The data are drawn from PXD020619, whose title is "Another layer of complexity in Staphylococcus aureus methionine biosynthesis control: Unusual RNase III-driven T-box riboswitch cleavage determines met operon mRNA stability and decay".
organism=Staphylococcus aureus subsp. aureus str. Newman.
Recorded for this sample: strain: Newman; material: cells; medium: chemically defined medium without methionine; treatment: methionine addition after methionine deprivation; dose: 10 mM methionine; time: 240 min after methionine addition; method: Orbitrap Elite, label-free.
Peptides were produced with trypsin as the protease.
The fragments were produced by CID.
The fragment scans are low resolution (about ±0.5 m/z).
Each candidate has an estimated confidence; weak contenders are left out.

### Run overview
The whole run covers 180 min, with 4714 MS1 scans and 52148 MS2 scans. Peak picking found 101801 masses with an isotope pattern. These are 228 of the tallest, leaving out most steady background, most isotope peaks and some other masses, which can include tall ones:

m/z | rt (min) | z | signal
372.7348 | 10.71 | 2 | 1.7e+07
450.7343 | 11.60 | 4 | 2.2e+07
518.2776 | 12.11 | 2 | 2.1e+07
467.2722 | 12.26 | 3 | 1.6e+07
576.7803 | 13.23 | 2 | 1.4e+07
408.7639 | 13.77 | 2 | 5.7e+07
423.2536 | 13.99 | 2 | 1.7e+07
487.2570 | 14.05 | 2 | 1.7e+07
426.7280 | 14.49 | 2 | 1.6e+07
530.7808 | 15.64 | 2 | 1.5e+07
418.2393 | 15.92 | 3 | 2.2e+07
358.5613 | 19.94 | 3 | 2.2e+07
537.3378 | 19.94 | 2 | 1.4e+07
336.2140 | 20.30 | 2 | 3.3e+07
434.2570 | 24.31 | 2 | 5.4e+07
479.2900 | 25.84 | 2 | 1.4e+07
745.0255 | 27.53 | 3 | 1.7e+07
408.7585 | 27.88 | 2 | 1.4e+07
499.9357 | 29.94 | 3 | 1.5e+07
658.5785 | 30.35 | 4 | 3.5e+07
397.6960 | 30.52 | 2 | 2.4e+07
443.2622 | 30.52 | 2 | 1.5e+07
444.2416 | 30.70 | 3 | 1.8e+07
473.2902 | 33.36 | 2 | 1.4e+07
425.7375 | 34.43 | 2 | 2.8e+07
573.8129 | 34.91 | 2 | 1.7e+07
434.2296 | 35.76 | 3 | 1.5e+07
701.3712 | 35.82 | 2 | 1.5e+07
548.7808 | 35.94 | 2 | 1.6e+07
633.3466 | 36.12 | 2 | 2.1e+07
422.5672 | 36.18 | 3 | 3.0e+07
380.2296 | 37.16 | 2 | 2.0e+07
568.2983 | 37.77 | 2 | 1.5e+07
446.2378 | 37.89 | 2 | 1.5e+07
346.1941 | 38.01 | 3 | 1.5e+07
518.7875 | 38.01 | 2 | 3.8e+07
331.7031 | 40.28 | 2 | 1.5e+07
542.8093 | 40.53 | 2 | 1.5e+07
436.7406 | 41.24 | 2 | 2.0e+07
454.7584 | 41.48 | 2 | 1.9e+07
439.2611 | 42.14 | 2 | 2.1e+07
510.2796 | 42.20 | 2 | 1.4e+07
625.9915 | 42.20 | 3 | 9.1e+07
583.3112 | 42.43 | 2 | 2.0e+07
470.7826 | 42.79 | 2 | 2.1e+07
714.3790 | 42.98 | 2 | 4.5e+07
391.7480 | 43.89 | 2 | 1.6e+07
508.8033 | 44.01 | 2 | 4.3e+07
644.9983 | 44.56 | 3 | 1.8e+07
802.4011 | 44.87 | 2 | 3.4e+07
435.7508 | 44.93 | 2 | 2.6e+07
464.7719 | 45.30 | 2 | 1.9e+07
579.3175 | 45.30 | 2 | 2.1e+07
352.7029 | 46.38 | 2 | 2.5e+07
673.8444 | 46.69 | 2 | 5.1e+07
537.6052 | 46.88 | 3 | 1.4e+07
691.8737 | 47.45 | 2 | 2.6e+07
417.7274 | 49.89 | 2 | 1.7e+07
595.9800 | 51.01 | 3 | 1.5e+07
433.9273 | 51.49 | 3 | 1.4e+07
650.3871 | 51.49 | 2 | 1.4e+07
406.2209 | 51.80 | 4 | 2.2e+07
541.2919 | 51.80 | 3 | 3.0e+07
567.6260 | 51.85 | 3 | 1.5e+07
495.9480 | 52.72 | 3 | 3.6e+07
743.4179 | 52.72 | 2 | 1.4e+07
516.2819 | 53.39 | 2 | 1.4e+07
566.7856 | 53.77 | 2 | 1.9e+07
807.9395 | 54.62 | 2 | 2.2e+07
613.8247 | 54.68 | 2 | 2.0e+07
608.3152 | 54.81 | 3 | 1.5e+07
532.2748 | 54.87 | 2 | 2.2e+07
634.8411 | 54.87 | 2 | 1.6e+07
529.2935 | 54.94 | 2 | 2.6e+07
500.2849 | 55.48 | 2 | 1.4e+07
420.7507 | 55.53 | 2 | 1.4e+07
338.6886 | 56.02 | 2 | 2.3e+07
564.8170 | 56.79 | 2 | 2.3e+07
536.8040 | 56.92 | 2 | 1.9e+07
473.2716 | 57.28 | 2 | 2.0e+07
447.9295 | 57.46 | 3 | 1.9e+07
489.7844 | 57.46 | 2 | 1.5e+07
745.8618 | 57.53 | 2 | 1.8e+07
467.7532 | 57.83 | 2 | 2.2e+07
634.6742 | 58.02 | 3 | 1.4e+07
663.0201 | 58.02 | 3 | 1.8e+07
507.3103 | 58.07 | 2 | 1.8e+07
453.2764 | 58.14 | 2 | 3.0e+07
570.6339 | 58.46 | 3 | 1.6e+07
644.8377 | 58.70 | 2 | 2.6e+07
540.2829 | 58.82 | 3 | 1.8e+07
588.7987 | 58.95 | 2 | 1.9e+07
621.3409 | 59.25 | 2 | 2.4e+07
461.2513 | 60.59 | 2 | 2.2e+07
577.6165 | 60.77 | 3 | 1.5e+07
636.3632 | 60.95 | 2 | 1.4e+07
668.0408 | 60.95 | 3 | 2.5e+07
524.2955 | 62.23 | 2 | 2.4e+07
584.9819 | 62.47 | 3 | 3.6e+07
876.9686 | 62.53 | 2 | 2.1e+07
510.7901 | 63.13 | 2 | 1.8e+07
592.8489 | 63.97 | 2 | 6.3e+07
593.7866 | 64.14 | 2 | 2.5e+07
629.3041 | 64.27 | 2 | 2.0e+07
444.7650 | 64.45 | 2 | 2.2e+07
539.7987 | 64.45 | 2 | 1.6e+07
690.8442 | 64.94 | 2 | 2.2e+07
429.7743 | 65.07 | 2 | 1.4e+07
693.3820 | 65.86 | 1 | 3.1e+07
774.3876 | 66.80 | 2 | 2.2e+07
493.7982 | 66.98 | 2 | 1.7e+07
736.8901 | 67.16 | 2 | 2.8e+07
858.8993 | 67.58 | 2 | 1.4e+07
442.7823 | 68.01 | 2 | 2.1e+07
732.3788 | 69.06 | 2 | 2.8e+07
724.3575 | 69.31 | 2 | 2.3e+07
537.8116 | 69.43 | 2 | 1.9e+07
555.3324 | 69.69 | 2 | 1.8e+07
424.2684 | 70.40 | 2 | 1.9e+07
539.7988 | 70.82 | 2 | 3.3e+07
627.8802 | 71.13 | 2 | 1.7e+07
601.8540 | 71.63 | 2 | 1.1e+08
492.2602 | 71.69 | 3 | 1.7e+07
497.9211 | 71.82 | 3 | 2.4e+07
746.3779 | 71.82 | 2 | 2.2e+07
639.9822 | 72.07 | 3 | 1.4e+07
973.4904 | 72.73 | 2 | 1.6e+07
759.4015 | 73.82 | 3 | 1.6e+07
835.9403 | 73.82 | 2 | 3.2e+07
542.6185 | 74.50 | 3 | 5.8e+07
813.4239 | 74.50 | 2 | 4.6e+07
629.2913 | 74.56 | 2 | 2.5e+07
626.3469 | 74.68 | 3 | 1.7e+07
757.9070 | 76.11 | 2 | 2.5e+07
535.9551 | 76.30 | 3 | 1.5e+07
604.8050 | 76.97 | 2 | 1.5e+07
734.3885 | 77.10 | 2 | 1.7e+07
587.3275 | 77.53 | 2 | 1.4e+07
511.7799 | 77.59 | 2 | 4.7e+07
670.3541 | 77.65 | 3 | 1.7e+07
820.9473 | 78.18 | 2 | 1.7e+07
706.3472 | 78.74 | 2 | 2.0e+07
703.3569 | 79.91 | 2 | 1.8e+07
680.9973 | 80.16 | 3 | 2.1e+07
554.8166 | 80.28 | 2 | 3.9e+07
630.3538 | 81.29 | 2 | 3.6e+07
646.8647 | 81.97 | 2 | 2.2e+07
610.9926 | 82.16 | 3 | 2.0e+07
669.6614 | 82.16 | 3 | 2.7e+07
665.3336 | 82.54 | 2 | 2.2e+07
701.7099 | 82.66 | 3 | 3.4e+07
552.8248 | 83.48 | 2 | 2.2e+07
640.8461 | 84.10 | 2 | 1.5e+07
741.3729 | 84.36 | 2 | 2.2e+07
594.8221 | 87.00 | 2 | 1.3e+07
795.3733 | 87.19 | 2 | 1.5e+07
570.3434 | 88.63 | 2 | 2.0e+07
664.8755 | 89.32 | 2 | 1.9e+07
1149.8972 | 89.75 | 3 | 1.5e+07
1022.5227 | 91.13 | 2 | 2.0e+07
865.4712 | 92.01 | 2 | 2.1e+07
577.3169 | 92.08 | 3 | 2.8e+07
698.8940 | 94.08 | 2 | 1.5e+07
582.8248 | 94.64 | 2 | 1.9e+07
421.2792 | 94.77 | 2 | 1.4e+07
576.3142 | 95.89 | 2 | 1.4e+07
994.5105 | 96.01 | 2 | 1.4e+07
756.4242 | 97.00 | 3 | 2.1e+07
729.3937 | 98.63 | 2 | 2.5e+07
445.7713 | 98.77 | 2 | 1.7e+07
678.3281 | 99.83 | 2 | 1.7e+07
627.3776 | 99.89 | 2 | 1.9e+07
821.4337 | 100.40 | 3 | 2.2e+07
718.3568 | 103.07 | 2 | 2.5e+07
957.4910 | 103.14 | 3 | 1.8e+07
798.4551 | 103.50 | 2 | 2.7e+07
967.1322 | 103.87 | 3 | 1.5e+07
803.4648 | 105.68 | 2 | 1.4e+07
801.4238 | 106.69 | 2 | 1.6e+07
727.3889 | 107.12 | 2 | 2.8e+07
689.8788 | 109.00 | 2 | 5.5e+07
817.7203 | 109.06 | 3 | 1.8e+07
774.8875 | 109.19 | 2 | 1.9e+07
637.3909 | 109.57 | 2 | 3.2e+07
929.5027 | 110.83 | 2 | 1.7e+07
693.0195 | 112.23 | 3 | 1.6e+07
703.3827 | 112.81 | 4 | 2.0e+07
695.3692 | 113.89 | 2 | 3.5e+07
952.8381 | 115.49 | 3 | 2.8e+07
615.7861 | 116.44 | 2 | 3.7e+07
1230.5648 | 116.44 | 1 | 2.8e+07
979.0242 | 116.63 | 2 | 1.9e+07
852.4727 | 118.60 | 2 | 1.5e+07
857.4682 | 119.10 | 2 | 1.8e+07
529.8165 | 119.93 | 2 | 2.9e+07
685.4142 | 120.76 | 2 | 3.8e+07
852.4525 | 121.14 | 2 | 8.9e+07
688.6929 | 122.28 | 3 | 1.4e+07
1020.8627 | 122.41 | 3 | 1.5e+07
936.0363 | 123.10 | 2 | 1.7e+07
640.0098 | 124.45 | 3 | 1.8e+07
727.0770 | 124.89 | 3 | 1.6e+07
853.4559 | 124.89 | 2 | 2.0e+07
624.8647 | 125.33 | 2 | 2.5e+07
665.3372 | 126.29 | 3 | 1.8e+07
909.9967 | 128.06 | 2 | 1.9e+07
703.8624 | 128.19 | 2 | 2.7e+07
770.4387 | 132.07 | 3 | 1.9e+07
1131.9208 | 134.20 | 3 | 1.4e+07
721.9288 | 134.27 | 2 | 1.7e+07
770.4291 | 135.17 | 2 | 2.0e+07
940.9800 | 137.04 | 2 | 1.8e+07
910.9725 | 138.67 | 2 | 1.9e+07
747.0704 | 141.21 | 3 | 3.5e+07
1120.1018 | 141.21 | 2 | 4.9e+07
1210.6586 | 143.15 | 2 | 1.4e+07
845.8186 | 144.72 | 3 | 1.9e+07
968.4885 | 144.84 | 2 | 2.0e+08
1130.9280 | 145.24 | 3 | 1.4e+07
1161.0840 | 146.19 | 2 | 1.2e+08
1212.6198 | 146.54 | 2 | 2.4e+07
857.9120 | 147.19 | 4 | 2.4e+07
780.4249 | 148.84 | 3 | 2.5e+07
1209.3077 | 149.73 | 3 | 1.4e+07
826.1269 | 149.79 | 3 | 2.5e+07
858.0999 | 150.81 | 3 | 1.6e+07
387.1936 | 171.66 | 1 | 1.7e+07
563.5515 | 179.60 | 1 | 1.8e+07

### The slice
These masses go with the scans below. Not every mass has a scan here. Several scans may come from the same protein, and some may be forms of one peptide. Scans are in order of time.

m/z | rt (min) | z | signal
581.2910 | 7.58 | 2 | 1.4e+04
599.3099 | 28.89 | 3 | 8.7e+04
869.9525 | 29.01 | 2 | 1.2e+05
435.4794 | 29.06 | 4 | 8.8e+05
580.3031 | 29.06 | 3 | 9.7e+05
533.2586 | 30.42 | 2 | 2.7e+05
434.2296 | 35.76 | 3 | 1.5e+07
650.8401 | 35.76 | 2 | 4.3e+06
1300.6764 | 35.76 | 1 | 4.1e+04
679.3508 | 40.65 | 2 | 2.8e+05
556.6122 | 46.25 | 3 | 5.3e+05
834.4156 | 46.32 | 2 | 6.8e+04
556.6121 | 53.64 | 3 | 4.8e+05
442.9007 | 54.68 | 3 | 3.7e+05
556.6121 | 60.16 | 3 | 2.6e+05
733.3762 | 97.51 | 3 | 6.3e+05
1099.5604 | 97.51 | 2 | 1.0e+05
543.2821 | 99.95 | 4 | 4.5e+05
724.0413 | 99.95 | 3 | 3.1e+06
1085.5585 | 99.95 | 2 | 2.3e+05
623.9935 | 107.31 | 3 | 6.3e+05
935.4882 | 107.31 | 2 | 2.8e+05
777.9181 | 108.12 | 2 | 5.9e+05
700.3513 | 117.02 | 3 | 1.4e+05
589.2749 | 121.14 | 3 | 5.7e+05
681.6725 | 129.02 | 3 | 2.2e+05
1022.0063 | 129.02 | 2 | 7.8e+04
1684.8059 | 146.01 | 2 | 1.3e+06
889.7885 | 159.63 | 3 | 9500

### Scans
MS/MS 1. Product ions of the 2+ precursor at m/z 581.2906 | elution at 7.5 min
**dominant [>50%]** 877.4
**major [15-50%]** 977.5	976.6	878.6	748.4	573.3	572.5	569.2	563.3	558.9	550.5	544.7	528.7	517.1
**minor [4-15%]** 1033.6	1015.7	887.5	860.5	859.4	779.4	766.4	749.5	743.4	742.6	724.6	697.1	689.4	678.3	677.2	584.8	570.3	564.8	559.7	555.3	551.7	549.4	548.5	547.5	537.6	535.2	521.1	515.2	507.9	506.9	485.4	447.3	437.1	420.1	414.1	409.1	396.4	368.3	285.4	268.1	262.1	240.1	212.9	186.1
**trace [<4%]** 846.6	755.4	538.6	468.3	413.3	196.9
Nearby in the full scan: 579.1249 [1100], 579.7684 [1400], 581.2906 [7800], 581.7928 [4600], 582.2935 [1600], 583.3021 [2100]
Fragment annotation: {"y4": 420.1, "y5": 549.4, "y7": 748.4, "y8": 877.4, "y9": 976.6, "b1": 186.1, "b2": 285.4, "b4": 485.4, "b9": 1015.7, "y8-H2O": 859.4, "b2-NH3": 268.1, "b3-H2O": 396.4, "b4-NH3": 468.3, "p-H2O^2": 572.5, "y7 iso1": 749.5, "y8-H2O iso1": 860.5, "y8 iso1": 878.6, "y9 iso1": 977.5}
Match: [Carbamidomethyl]-KVEAQEGSEK (35%); or K[Carbamidomethyl]VEAQEGSEK (35%); or other (30%)
Too few site-determining ions to place the modification firmly.

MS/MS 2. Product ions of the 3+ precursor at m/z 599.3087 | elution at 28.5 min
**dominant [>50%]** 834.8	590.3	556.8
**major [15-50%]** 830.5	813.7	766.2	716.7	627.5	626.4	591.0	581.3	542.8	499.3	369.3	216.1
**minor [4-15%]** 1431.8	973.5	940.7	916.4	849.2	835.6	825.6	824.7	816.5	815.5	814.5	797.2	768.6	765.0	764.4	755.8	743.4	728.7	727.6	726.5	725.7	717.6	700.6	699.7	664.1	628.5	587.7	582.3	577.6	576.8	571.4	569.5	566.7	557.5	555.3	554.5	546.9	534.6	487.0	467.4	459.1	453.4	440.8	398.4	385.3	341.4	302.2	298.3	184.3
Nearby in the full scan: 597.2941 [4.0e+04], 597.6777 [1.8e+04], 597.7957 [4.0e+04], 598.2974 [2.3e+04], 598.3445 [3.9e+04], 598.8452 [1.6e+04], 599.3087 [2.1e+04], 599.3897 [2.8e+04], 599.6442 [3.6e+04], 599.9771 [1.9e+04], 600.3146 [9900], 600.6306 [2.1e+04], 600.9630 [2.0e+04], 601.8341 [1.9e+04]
Fragment annotation: {"y2": 341.4, "y3": 398.4, "y6": 743.4, "y8": 973.5, "y8^2": 487.0, "y12": 1431.8, "y12^2": 716.7, "y13^2": 766.2, "y14^2": 834.8, "y14^3": 556.8, "b12^2": 699.7, "b14^2 or y14-H2O^2": 825.6}
Match: KHVPVYVTEDMVGH[Carbamidomethyl]K (25%); or KH[Carbamidomethyl]VPVYVTEDMVGHK (5%); or other (70%)
Too few site-determining ions to place the modification firmly.

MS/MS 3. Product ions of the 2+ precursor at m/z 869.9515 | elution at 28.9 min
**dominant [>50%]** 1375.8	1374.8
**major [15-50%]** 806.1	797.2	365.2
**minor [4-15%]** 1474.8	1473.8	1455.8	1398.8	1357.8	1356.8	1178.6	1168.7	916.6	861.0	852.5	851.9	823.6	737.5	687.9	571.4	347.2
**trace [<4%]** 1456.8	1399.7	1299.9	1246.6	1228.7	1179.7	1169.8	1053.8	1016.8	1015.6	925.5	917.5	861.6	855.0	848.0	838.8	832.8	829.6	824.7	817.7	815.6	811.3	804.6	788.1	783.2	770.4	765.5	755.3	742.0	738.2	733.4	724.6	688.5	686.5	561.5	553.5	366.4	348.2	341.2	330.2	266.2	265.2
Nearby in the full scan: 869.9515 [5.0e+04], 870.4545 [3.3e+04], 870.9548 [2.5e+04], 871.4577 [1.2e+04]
Fragment annotation: {"y5": 571.4, "y6": 686.5, "y8": 916.6, "y9": 1015.6, "y10": 1178.6, "y12": 1374.8, "y12^2": 687.9, "y13": 1473.8, "y13^2": 737.5, "y14^2": 806.1, "b3": 365.2, "b6": 724.6, "b7": 823.6, "b10": 1168.7, "b11": 1299.9, "b12": 1398.8, "y12-H2O": 1356.8, "b3-H2O": 347.2, "b14^2 or y14-H2O^2": 797.2, "p-H2O^2": 861.0, "b3 iso1": 366.4, "b7 iso1": 824.7, "y8 iso1": 917.5, "y9 iso1": 1016.8, "b10 iso1": 1169.8, "y10 iso1": 1179.7, "y12 iso1": 1375.8, "b12 iso1": 1399.7, "y13 iso1": 1474.8}
Match: KHVPVYVTEDMVGHK (99%)

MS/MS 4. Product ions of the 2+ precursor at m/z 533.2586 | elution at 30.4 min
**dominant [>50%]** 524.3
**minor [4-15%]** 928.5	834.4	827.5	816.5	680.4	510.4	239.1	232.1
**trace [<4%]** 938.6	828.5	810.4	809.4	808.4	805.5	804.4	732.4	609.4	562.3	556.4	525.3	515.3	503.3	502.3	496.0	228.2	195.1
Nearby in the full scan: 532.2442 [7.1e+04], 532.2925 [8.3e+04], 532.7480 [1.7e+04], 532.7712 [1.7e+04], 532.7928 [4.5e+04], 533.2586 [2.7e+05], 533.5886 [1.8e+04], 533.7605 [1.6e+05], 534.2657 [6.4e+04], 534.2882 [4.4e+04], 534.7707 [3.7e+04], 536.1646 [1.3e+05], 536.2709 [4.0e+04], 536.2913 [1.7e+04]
Fragment annotation: {"y2": 232.1, "y4": 510.4, "y5": 609.4, "y6": 680.4, "y7": 827.5, "y8": 928.5, "b2": 239.1, "b5": 556.4, "b7": 834.4, "y7-H2O": 809.4, "b7-H2O": 816.5, "p-H2O^2": 524.3, "y7 iso1": 828.5}
Match: HTFAVYDGR (99%)

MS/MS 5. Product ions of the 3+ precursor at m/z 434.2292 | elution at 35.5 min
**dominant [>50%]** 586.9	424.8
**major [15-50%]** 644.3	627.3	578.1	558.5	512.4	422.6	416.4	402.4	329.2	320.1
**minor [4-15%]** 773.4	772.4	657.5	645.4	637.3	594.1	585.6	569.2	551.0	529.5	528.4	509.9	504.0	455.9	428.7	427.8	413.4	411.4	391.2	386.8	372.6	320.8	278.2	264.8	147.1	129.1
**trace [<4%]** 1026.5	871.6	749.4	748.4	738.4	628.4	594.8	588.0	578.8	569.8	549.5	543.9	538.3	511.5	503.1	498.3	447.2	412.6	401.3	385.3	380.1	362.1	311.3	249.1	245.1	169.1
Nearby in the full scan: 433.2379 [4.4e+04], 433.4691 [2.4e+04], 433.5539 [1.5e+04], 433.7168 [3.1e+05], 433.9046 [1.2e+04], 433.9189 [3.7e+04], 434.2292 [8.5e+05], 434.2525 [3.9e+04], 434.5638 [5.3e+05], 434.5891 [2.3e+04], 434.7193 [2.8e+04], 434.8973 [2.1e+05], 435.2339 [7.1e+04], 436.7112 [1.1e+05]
Fragment annotation: {"y1": 147.1, "y2": 278.2, "y3": 391.2, "y4": 528.4, "y5": 657.5, "y5^2": 329.2, "y6": 772.4, "y6^2": 386.8, "y7": 871.6, "y8^2": 509.9, "y9^2": 558.5, "y9^3": 372.6, "y10^2": 586.9, "b5": 529.5, "b6": 644.3, "b8^2": 455.9, "b9^2": 512.4, "y1-H2O": 129.1, "y5-H2O^2": 320.1, "b2-NH3": 169.1, "b6-NH3": 627.3, "a4": 402.4, "b10^2 or y10-H2O^2": 578.1, "b6-NH3 iso1": 628.4, "b6 iso1": 645.4}
Match: KGPFVDEHLMK (99%)

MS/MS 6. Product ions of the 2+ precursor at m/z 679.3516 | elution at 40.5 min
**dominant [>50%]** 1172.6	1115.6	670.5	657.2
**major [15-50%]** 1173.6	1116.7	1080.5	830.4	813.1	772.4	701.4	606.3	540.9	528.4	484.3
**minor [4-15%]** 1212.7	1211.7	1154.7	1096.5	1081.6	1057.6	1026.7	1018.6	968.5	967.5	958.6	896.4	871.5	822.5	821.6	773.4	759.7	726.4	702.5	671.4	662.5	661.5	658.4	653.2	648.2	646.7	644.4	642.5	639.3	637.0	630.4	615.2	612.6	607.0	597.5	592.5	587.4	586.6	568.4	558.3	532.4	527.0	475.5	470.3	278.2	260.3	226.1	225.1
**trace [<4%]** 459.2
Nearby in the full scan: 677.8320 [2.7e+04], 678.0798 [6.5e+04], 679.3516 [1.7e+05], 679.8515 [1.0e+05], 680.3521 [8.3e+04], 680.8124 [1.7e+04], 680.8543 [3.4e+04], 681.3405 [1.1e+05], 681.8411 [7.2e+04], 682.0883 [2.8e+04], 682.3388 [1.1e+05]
Against scan 5, this peptide measures about 57.02 Da heavier. Shared peaks include that scan's y2, y4, y5, y6 and y7. Shifted by that mass, divided by the ion's charge: that scan's b6 to 701.4, b8^2 to 484.3, b9^2 to 540.9.
Fragment annotation: {"y2": 278.2, "y4": 528.4, "y5": 657.2, "y6": 772.4, "y7": 871.5, "y8": 1018.6, "y9": 1115.6, "y10": 1172.6, "b6": 701.4, "b7": 830.4, "b8": 967.5, "b8^2": 484.3, "b9": 1080.5, "b9^2": 540.9, "b10": 1211.7, "b10^2": 606.3, "y2-H2O": 260.3, "y5-H2O": 639.3, "y10-H2O": 1154.7, "b2-H2O": 225.1, "b2-NH3": 226.1, "b4-NH3": 470.3, "b5-H2O": 568.4, "y9^2 or a5": 558.3, "p-H2O^2": 670.5, "y5 iso1": 658.4, "b6 iso1": 702.5, "y6 iso1": 773.4, "b8 iso1": 968.5, "b9 iso1": 1081.6, "y9 iso1": 1116.7, "y10 iso1": 1173.6, "b10 iso1": 1212.7}
Match: [Carbamidomethyl]-KGPFVDEHLMK (55%); or K[Carbamidomethyl]GPFVDEHLMK (20%); or other (25%)
Too few site-determining ions to place the modification firmly.

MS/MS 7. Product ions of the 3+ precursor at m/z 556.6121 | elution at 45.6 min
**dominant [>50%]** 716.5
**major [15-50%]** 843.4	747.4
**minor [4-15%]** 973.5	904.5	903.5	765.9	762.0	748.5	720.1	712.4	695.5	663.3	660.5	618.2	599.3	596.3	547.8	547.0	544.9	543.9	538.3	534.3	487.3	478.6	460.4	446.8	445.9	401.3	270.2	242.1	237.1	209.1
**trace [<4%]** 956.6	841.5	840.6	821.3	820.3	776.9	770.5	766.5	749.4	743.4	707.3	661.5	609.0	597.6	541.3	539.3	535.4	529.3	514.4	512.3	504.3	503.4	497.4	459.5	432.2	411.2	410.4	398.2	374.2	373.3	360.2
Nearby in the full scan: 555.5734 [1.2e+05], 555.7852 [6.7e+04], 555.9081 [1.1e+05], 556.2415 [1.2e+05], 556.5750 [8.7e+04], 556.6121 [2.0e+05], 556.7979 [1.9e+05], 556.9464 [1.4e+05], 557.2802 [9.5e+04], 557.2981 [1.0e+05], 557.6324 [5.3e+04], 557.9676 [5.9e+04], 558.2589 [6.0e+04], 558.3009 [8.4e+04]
Fragment annotation: {"y3": 398.2, "y4": 497.4, "y6": 743.4, "y8": 973.5, "y8^2": 487.3, "y12^2": 716.5, "b2": 237.1, "b5": 596.3, "b6": 695.5}
Match: HVPVYVTEDMVGH[Carbamidomethyl]K (65%); or other (35%)

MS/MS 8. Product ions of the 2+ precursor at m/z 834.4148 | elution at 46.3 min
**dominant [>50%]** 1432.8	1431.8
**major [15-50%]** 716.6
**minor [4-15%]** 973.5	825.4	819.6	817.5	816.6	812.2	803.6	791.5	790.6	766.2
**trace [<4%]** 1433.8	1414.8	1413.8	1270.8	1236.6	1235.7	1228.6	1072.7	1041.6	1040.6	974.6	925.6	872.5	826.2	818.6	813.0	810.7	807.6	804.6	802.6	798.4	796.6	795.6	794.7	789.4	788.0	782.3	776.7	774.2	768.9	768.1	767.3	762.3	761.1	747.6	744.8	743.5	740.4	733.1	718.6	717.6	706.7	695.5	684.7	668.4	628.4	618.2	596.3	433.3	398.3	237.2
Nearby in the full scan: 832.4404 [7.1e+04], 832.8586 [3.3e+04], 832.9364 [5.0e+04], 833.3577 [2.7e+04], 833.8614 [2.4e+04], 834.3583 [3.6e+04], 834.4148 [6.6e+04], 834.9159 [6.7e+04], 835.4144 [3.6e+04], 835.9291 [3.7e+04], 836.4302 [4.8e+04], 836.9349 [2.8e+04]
Fragment annotation: {"y3": 398.3, "y5": 628.4, "y7": 872.5, "y8": 973.5, "y10": 1235.7, "y12": 1431.8, "y12^2": 716.6, "y13^2": 766.2, "b2": 237.2, "b6": 695.5, "b8": 925.6, "b9": 1040.6, "b11": 1270.8, "y12-H2O": 1413.8, "p-H2O^2": 825.4, "y8 iso1": 974.6, "b9 iso1": 1041.6, "y10 iso1": 1236.6, "y12 iso1": 1432.8}
Match: HVPVYVTEDMVGH[Carbamidomethyl]K (60%); or HVPVYVTEDM[Carbamidomethyl]VGHK (10%); or other (30%)
Too few site-determining ions to place the modification firmly.

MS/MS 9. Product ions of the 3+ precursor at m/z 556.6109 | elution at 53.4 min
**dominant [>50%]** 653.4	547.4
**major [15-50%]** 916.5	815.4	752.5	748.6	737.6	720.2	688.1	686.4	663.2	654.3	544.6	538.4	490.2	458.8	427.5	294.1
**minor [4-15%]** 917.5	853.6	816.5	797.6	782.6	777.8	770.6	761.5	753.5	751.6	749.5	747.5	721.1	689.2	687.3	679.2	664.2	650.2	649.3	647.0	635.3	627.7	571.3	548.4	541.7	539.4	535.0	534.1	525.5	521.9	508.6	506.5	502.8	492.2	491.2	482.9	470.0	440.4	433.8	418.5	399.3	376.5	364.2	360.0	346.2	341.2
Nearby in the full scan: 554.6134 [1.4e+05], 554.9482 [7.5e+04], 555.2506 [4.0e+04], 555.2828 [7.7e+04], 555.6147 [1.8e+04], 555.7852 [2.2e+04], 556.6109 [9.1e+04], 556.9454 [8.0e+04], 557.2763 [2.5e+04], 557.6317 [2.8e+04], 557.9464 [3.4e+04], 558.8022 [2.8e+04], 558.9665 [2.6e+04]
Fragment annotation: {"y3": 341.2, "y4": 440.4, "y5": 571.3, "y6": 686.4, "y7": 815.4, "y8": 916.5, "y8^2": 458.8, "y12^2": 688.1, "y13^2": 737.6, "b2": 294.1, "b5": 653.4, "b6": 752.5, "b7": 853.6, "b7^2": 427.5, "b13^2": 761.5, "y7-H2O^2": 399.3, "b5-H2O": 635.3, "b8-H2O^2": 482.9, "b5 iso1": 654.3, "y6 iso1": 687.3, "b6 iso1": 753.5, "y7 iso1": 816.5, "y8 iso1": 917.5}
Match: [Carbamidomethyl]-HVPVYVTEDMVGHK (45%); or H[Carbamidomethyl]VPVYVTEDMVGHK (45%)
Too few site-determining ions to place the modification firmly.

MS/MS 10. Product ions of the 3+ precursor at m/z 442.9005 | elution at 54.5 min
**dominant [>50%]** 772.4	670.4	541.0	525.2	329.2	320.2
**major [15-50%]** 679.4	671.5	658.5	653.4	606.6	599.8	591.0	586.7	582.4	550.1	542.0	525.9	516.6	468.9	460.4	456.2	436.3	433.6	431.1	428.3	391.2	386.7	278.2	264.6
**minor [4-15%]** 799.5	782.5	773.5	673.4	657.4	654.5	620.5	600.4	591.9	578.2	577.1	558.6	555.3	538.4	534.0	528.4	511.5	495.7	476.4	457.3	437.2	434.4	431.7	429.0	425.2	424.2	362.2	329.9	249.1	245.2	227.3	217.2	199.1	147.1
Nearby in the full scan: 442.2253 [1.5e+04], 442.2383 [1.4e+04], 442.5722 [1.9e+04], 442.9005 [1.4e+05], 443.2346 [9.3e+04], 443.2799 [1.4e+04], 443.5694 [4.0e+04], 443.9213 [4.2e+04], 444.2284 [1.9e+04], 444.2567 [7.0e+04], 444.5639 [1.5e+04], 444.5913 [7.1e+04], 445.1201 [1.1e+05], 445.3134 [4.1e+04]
Against scan 5, this peptide measures about 26.01 Da heavier. Shared peaks include scan 5's y3, y4, y5, y5^2, y6, y6^2, y9^2 and y10^2. Shifted by that mass, divided by the ion's charge: scan 5's b5 to 555.3, b6 to 670.4, b8^2 to 468.9, b9^2 to 525.2.
Fragment annotation: {"y1": 147.1, "y2": 278.2, "y3": 391.2, "y4": 528.4, "y5": 657.4, "y5^2": 329.2, "y6": 772.4, "y6^2": 386.7, "y7^2": 436.3, "y9^2": 558.6, "y10^2": 586.7, "b4": 456.2, "b5": 555.3, "b6": 670.4, "b7": 799.5, "b8^2": 468.9, "b9^2": 525.2, "b10^2": 591.0, "b5-NH3": 538.4, "b7-NH3": 782.5, "b4 iso1": 457.3, "b6 iso1": 671.5, "y6 iso1": 773.5}
Match: [Delta:H(2)C(2)]-KGPFVDEHLMK (75%); or other (25%)

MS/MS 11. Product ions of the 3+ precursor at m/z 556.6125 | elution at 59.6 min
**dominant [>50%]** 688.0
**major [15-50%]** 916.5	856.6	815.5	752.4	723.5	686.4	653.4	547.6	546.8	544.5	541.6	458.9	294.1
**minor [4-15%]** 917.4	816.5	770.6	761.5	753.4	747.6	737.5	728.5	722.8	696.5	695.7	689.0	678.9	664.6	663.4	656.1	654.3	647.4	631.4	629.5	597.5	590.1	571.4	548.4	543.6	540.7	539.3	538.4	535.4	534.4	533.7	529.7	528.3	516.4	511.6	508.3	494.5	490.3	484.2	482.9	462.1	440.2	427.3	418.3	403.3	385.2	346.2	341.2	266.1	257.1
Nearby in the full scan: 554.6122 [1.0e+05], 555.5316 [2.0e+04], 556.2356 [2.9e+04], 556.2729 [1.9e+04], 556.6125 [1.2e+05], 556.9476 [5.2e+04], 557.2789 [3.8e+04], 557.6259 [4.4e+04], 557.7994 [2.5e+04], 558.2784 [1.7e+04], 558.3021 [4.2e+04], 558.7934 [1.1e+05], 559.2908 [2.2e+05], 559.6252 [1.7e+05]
Fragment annotation: {"y3": 341.2, "y4": 440.2, "y5": 571.4, "y6": 686.4, "y7": 815.5, "y8": 916.5, "y8^2": 458.9, "y9^2": 508.3, "y12^2": 688.0, "y13^2": 737.5, "b2": 294.1, "b4": 490.3, "b5": 653.4, "b7^2": 427.3, "b13^2": 761.5, "y12-H2O^2": 678.9, "y13-H2O^2": 728.5, "b7-H2O^2": 418.3, "b8-H2O^2": 482.9, "a2 or y2-H2O": 266.1, "b6 or b13-H2O^2": 752.4, "b5 iso1": 654.3, "y7 iso1": 816.5, "y8 iso1": 917.4}
Match: H[Carbamidomethyl]VPVYVTEDMVGHK (45%); or [Carbamidomethyl]-HVPVYVTEDMVGHK (40%)
Too few site-determining ions to place the modification firmly.

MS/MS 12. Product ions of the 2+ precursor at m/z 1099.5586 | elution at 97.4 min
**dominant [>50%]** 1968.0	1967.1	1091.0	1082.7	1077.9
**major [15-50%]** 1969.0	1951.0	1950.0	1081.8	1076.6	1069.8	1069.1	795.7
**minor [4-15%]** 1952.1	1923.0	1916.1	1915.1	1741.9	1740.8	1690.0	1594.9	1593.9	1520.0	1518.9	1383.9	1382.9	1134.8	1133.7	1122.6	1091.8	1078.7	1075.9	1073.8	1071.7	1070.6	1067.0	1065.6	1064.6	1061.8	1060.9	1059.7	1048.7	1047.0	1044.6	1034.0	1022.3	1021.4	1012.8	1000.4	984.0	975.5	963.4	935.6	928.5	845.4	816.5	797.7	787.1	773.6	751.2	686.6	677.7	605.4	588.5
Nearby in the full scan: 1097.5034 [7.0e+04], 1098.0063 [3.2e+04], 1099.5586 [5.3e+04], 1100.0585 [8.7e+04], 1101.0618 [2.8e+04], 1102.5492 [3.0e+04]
Fragment annotation: {"y8": 928.5, "y9": 1065.6, "y10": 1122.6, "y12": 1382.9, "y14": 1593.9, "y15": 1740.8, "b5": 605.4, "b7": 816.5, "b9": 1076.6, "b10": 1133.7, "b13": 1518.9, "b14^2": 795.7, "b17": 1967.1, "b5-NH3": 588.5, "b9-NH3": 1059.7, "b17-NH3": 1950.0, "a8": 935.6, "a9": 1048.7, "b18^2 or y18-H2O^2": 1012.8, "p-H2O^2": 1091.0, "b9-NH3 iso1": 1060.9, "b10 iso1": 1134.8, "y12 iso1": 1383.9, "b13 iso1": 1520.0, "y14 iso1": 1594.9, "y15 iso1": 1741.9, "b17-NH3 iso1": 1951.0, "b17 iso1": 1968.0}
Match: RSTIFPNFIGHTFAVYDGR (99%)

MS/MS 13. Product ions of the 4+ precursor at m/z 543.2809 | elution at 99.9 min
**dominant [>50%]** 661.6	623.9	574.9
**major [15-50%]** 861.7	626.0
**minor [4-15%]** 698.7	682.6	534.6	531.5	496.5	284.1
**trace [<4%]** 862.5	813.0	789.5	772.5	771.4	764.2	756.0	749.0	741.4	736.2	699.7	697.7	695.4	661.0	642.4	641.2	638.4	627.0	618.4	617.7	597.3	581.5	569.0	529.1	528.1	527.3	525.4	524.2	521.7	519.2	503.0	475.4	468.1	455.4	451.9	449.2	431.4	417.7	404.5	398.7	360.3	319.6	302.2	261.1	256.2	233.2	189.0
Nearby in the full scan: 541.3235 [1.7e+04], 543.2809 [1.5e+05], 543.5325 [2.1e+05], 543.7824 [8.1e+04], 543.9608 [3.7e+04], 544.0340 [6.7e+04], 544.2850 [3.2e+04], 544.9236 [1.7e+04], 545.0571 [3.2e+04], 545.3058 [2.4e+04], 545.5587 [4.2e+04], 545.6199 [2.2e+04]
Fragment annotation: {"y5": 638.4, "y11^2": 626.0, "y12^2": 682.6, "y13^2": 756.0, "y15^2": 861.7, "y15^3": 574.9, "y16^3": 623.9, "y17^3": 661.6, "b2": 189.0, "b3-H2O": 284.1}
Match: STIFPNFIGHTFAVYDGRK (99%)

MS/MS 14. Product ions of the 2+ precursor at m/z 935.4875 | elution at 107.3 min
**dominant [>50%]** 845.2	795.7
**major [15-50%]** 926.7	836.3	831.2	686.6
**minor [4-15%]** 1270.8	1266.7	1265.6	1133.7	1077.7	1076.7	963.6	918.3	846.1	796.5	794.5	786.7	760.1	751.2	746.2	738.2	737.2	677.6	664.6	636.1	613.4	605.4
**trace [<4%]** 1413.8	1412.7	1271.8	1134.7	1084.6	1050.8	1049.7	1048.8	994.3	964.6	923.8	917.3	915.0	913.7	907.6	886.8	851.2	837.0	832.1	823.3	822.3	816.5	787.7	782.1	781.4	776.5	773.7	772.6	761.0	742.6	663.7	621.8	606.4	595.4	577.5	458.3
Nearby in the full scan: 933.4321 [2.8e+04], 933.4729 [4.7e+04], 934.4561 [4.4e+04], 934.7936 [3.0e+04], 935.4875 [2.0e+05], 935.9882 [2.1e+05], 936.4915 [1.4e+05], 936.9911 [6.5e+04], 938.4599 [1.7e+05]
Relative to scan 12, the neutral mass is about 328.14 Da lighter. Shared peaks include scan 12's b5, b7, b9, b10 and b14^2. Moved by the same mass: scan 12's y10 to 794.5 (y7 here), y14 to 1265.6 (y11 here), y15 to 1412.7 (y12 here).
Fragment annotation: {"y7": 794.5, "y11": 1265.6, "y12": 1412.7, "b4": 458.3, "b5": 605.4, "b7": 816.5, "b8": 963.6, "b9": 1076.7, "b10": 1133.7, "b11": 1270.8, "b12^2": 686.6, "b13^2": 760.1, "b14^2": 795.7, "b15^2": 845.2, "b12-H2O^2": 677.6, "b13-H2O^2": 751.2, "b14-H2O^2": 786.7, "b15-H2O^2": 836.3, "a5": 577.5, "p-H2O^2": 926.7, "b5 iso1": 606.4, "b8 iso1": 964.6, "b9 iso1": 1077.7, "b10 iso1": 1134.7, "y11 iso1": 1266.7, "b11 iso1": 1271.8, "y12 iso1": 1413.8}
Match: RSTIFPNFIGHTFAVY (99%)

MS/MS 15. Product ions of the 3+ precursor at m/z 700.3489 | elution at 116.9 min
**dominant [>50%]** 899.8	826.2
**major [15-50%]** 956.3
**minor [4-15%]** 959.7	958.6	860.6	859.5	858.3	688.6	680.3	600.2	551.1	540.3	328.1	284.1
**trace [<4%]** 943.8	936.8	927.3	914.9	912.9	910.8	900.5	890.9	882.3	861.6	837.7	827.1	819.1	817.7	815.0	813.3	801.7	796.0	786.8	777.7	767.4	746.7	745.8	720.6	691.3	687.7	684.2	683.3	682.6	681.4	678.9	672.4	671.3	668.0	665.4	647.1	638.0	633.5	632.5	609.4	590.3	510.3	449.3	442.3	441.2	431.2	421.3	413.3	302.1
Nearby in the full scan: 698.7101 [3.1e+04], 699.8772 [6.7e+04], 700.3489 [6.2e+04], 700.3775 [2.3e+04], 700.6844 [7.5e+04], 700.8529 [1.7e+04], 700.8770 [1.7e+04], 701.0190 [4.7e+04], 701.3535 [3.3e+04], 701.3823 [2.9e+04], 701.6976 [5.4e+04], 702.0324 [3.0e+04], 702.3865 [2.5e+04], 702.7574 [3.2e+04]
Against scan 13, this peptide measures about 71.07 Da lighter. Moved by the same mass, divided by the ion's charge: that scan's y11^2 to 590.3 (y10^2 here), y15^2 to 826.2 (y14^2 here), y15^3 to 551.1 (y14^3 here), y16^3 to 600.2 (y15^3 here).
Fragment annotation: {"y4": 510.3, "y5": 609.4, "y6": 680.3, "y10^2": 590.3, "y14^2": 826.2, "y14^3": 551.1, "y15^2": 899.8, "y15^3": 600.2, "y16^2": 956.3, "b4": 449.3, "b3-H2O": 284.1, "y6 iso1": 681.4}
Match: STIFPNFIGH[Carbamidomethyl]TFAVYDGR (70%); or other (30%)

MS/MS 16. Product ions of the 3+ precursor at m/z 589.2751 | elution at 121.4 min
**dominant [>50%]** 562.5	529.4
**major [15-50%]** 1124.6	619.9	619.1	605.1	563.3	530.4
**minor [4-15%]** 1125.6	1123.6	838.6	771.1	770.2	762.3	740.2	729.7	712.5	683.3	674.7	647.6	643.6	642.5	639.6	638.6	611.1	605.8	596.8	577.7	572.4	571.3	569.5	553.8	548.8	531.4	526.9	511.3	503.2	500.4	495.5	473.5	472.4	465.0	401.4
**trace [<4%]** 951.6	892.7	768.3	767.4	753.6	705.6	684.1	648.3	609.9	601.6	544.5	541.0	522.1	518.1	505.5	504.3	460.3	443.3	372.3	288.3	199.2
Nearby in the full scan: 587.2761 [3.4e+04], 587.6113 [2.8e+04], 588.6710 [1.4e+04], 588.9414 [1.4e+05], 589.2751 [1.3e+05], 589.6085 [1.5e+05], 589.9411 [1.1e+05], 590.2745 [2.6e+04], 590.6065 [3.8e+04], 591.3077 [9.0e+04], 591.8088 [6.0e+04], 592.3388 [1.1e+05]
Fragment annotation: {"y2": 288.3, "y3": 401.4, "b10": 1123.6, "b10^2": 562.5, "b11^2": 619.1, "b12^2": 683.3}
Match: ETSAPM[Oxidation]C[Carbamidomethyl]NDTLELLR (90%)

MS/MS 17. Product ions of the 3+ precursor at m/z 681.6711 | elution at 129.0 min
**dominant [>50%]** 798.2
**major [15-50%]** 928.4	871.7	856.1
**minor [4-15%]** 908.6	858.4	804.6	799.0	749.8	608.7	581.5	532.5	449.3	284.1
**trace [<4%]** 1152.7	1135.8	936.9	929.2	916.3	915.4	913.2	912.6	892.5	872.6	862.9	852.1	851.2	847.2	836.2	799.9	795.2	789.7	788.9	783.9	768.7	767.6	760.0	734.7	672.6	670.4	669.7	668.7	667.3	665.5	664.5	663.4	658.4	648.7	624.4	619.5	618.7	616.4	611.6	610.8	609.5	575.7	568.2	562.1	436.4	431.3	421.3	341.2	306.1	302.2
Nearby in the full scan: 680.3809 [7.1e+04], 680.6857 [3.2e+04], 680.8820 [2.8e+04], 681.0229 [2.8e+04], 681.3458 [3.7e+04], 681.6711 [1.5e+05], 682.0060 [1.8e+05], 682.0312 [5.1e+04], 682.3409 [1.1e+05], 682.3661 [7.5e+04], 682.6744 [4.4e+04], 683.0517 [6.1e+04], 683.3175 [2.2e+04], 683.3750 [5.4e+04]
Fragment annotation: {"y8": 928.4, "y10^2": 562.1, "y11^2": 618.7, "y14^2": 798.2, "y14^3": 532.5, "y15^2": 871.7, "y15^3": 581.5, "b3": 302.2, "b4": 449.3, "b11^2": 608.7, "y14-H2O^2": 788.9, "b3-H2O": 284.1, "b4-H2O": 431.3, "a4": 421.3, "y8 iso1": 929.2}
Match: STIFPN[Deamidated]FIGHTFAVYDGR (45%); or other (55%)

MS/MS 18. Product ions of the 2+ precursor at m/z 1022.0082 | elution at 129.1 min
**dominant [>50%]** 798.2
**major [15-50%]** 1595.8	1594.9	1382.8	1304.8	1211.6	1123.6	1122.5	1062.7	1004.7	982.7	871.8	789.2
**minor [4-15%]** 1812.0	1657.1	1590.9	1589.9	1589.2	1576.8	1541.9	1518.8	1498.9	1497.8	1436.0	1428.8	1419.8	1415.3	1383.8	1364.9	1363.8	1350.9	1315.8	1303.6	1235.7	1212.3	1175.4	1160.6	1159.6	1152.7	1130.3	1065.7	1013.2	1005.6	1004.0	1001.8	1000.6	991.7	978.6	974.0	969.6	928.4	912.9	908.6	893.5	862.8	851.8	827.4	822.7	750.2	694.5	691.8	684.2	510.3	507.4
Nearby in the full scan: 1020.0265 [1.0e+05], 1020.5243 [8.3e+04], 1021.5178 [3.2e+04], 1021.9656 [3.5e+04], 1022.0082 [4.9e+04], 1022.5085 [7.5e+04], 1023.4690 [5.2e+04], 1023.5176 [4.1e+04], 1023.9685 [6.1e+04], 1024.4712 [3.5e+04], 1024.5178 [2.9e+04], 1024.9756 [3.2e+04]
Relative to scan 12, the neutral mass is about 155.10 Da lighter. The peaks in common include scan 12's y9, y10 and y12. Shifted by that mass: scan 12's b10 to 978.6 (b9 here), b13 to 1363.8 (b12 here), b17 to 1812.0 (b16 here).
Fragment annotation: {"y4": 510.3, "y7": 827.4, "y9": 1065.7, "y10": 1122.5, "y11": 1235.7, "y12": 1382.8, "y13": 1497.8, "y14": 1594.9, "y14^2": 798.2, "y15^2": 871.8, "b9": 978.6, "b12": 1363.8, "b16": 1812.0, "y14-H2O": 1576.8, "y17-H2O^2": 969.6, "a8": 893.5, "y8 or y16^2": 928.4, "p-H2O^2": 1013.2, "y10 iso1": 1123.6, "b12 iso1": 1364.9, "y12 iso1": 1383.8, "y13 iso1": 1498.9, "y14 iso1": 1595.8}
Match: STIFPN[Deamidated]FIGHTFAVYDGR (99%)

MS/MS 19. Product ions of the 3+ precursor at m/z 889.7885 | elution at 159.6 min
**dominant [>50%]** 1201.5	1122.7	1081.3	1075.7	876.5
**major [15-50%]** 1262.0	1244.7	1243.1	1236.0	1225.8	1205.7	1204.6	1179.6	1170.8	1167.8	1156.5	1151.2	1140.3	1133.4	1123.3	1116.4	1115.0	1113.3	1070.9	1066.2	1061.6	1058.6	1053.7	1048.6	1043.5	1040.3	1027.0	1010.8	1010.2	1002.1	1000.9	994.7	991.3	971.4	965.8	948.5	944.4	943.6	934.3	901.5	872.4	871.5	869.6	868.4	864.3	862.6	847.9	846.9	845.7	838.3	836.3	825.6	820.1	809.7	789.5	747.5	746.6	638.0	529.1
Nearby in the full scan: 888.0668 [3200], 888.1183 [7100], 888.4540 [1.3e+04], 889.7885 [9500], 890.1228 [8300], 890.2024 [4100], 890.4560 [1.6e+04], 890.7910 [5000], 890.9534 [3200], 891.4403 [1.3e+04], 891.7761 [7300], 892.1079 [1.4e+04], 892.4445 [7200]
Fragment annotation: none made
Match: no peptide assigned

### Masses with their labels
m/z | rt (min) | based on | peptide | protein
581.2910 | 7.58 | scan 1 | [Carbamidomethyl]-KVEAQEGSEK (only a guess) | rpsS, if the peptide is right
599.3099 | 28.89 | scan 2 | KHVPVYVTEDMVGH[Carbamidomethyl]K (only a guess) | rpsS, if the peptide is right
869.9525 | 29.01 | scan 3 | KHVPVYVTEDMVGHK | rpsS
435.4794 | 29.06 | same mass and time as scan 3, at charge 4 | KHVPVYVTEDMVGHK | rpsS
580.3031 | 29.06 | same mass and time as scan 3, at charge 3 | KHVPVYVTEDMVGHK | rpsS
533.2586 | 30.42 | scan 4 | HTFAVYDGR | rpsS
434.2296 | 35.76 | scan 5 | KGPFVDEHLMK | rpsS
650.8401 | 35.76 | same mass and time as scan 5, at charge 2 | KGPFVDEHLMK | rpsS
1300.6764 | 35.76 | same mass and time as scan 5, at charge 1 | KGPFVDEHLMK | rpsS
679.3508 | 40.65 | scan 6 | [Carbamidomethyl]-KGPFVDEHLMK (uncertain) | rpsS, if the peptide is right
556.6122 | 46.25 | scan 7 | HVPVYVTEDMVGH[Carbamidomethyl]K (uncertain) | rpsS, if the peptide is right
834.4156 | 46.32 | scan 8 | HVPVYVTEDMVGH[Carbamidomethyl]K (uncertain) | rpsS, if the peptide is right
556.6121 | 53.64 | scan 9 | [Carbamidomethyl]-HVPVYVTEDMVGHK (site uncertain) | rpsS
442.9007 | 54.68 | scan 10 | [Delta:H(2)C(2)]-KGPFVDEHLMK (uncertain) | rpsS, if the peptide is right
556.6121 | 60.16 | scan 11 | H[Carbamidomethyl]VPVYVTEDMVGHK (site uncertain) | rpsS
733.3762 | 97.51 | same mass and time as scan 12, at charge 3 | RSTIFPNFIGHTFAVYDGR | rpsS
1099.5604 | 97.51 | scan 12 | RSTIFPNFIGHTFAVYDGR | rpsS
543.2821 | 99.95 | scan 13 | STIFPNFIGHTFAVYDGRK | rpsS
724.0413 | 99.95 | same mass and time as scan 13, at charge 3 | STIFPNFIGHTFAVYDGRK | rpsS
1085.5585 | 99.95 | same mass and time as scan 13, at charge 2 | STIFPNFIGHTFAVYDGRK | rpsS
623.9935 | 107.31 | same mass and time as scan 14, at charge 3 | RSTIFPNFIGHTFAVY | rpsS
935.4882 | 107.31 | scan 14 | RSTIFPNFIGHTFAVY | rpsS
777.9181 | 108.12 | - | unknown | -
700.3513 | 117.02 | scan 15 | STIFPNFIGH[Carbamidomethyl]TFAVYDGR (uncertain) | rpsS, if the peptide is right
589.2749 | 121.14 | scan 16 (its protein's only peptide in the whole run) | ETSAPM[Oxidation]C[Carbamidomethyl]NDTLELLR | tnp (rests on one peptide)
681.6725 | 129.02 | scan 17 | STIFPN[Deamidated]FIGHTFAVYDGR (only a guess) | rpsS, if the peptide is right
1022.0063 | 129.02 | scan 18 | STIFPN[Deamidated]FIGHTFAVYDGR | rpsS
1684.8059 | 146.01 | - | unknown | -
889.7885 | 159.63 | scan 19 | unknown | -

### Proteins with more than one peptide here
- Scans 3, 4, 5, 9, 11, 12, 13, 14 and 18: 8 peptides of Small ribosomal subunit protein uS19 (rpsS, A6QJ88). These scans cover residues 7-17 and 37-70 of its 92 residues. Scans 1, 2, 6, 7, 8, 10, 15 and 17 may belong here too.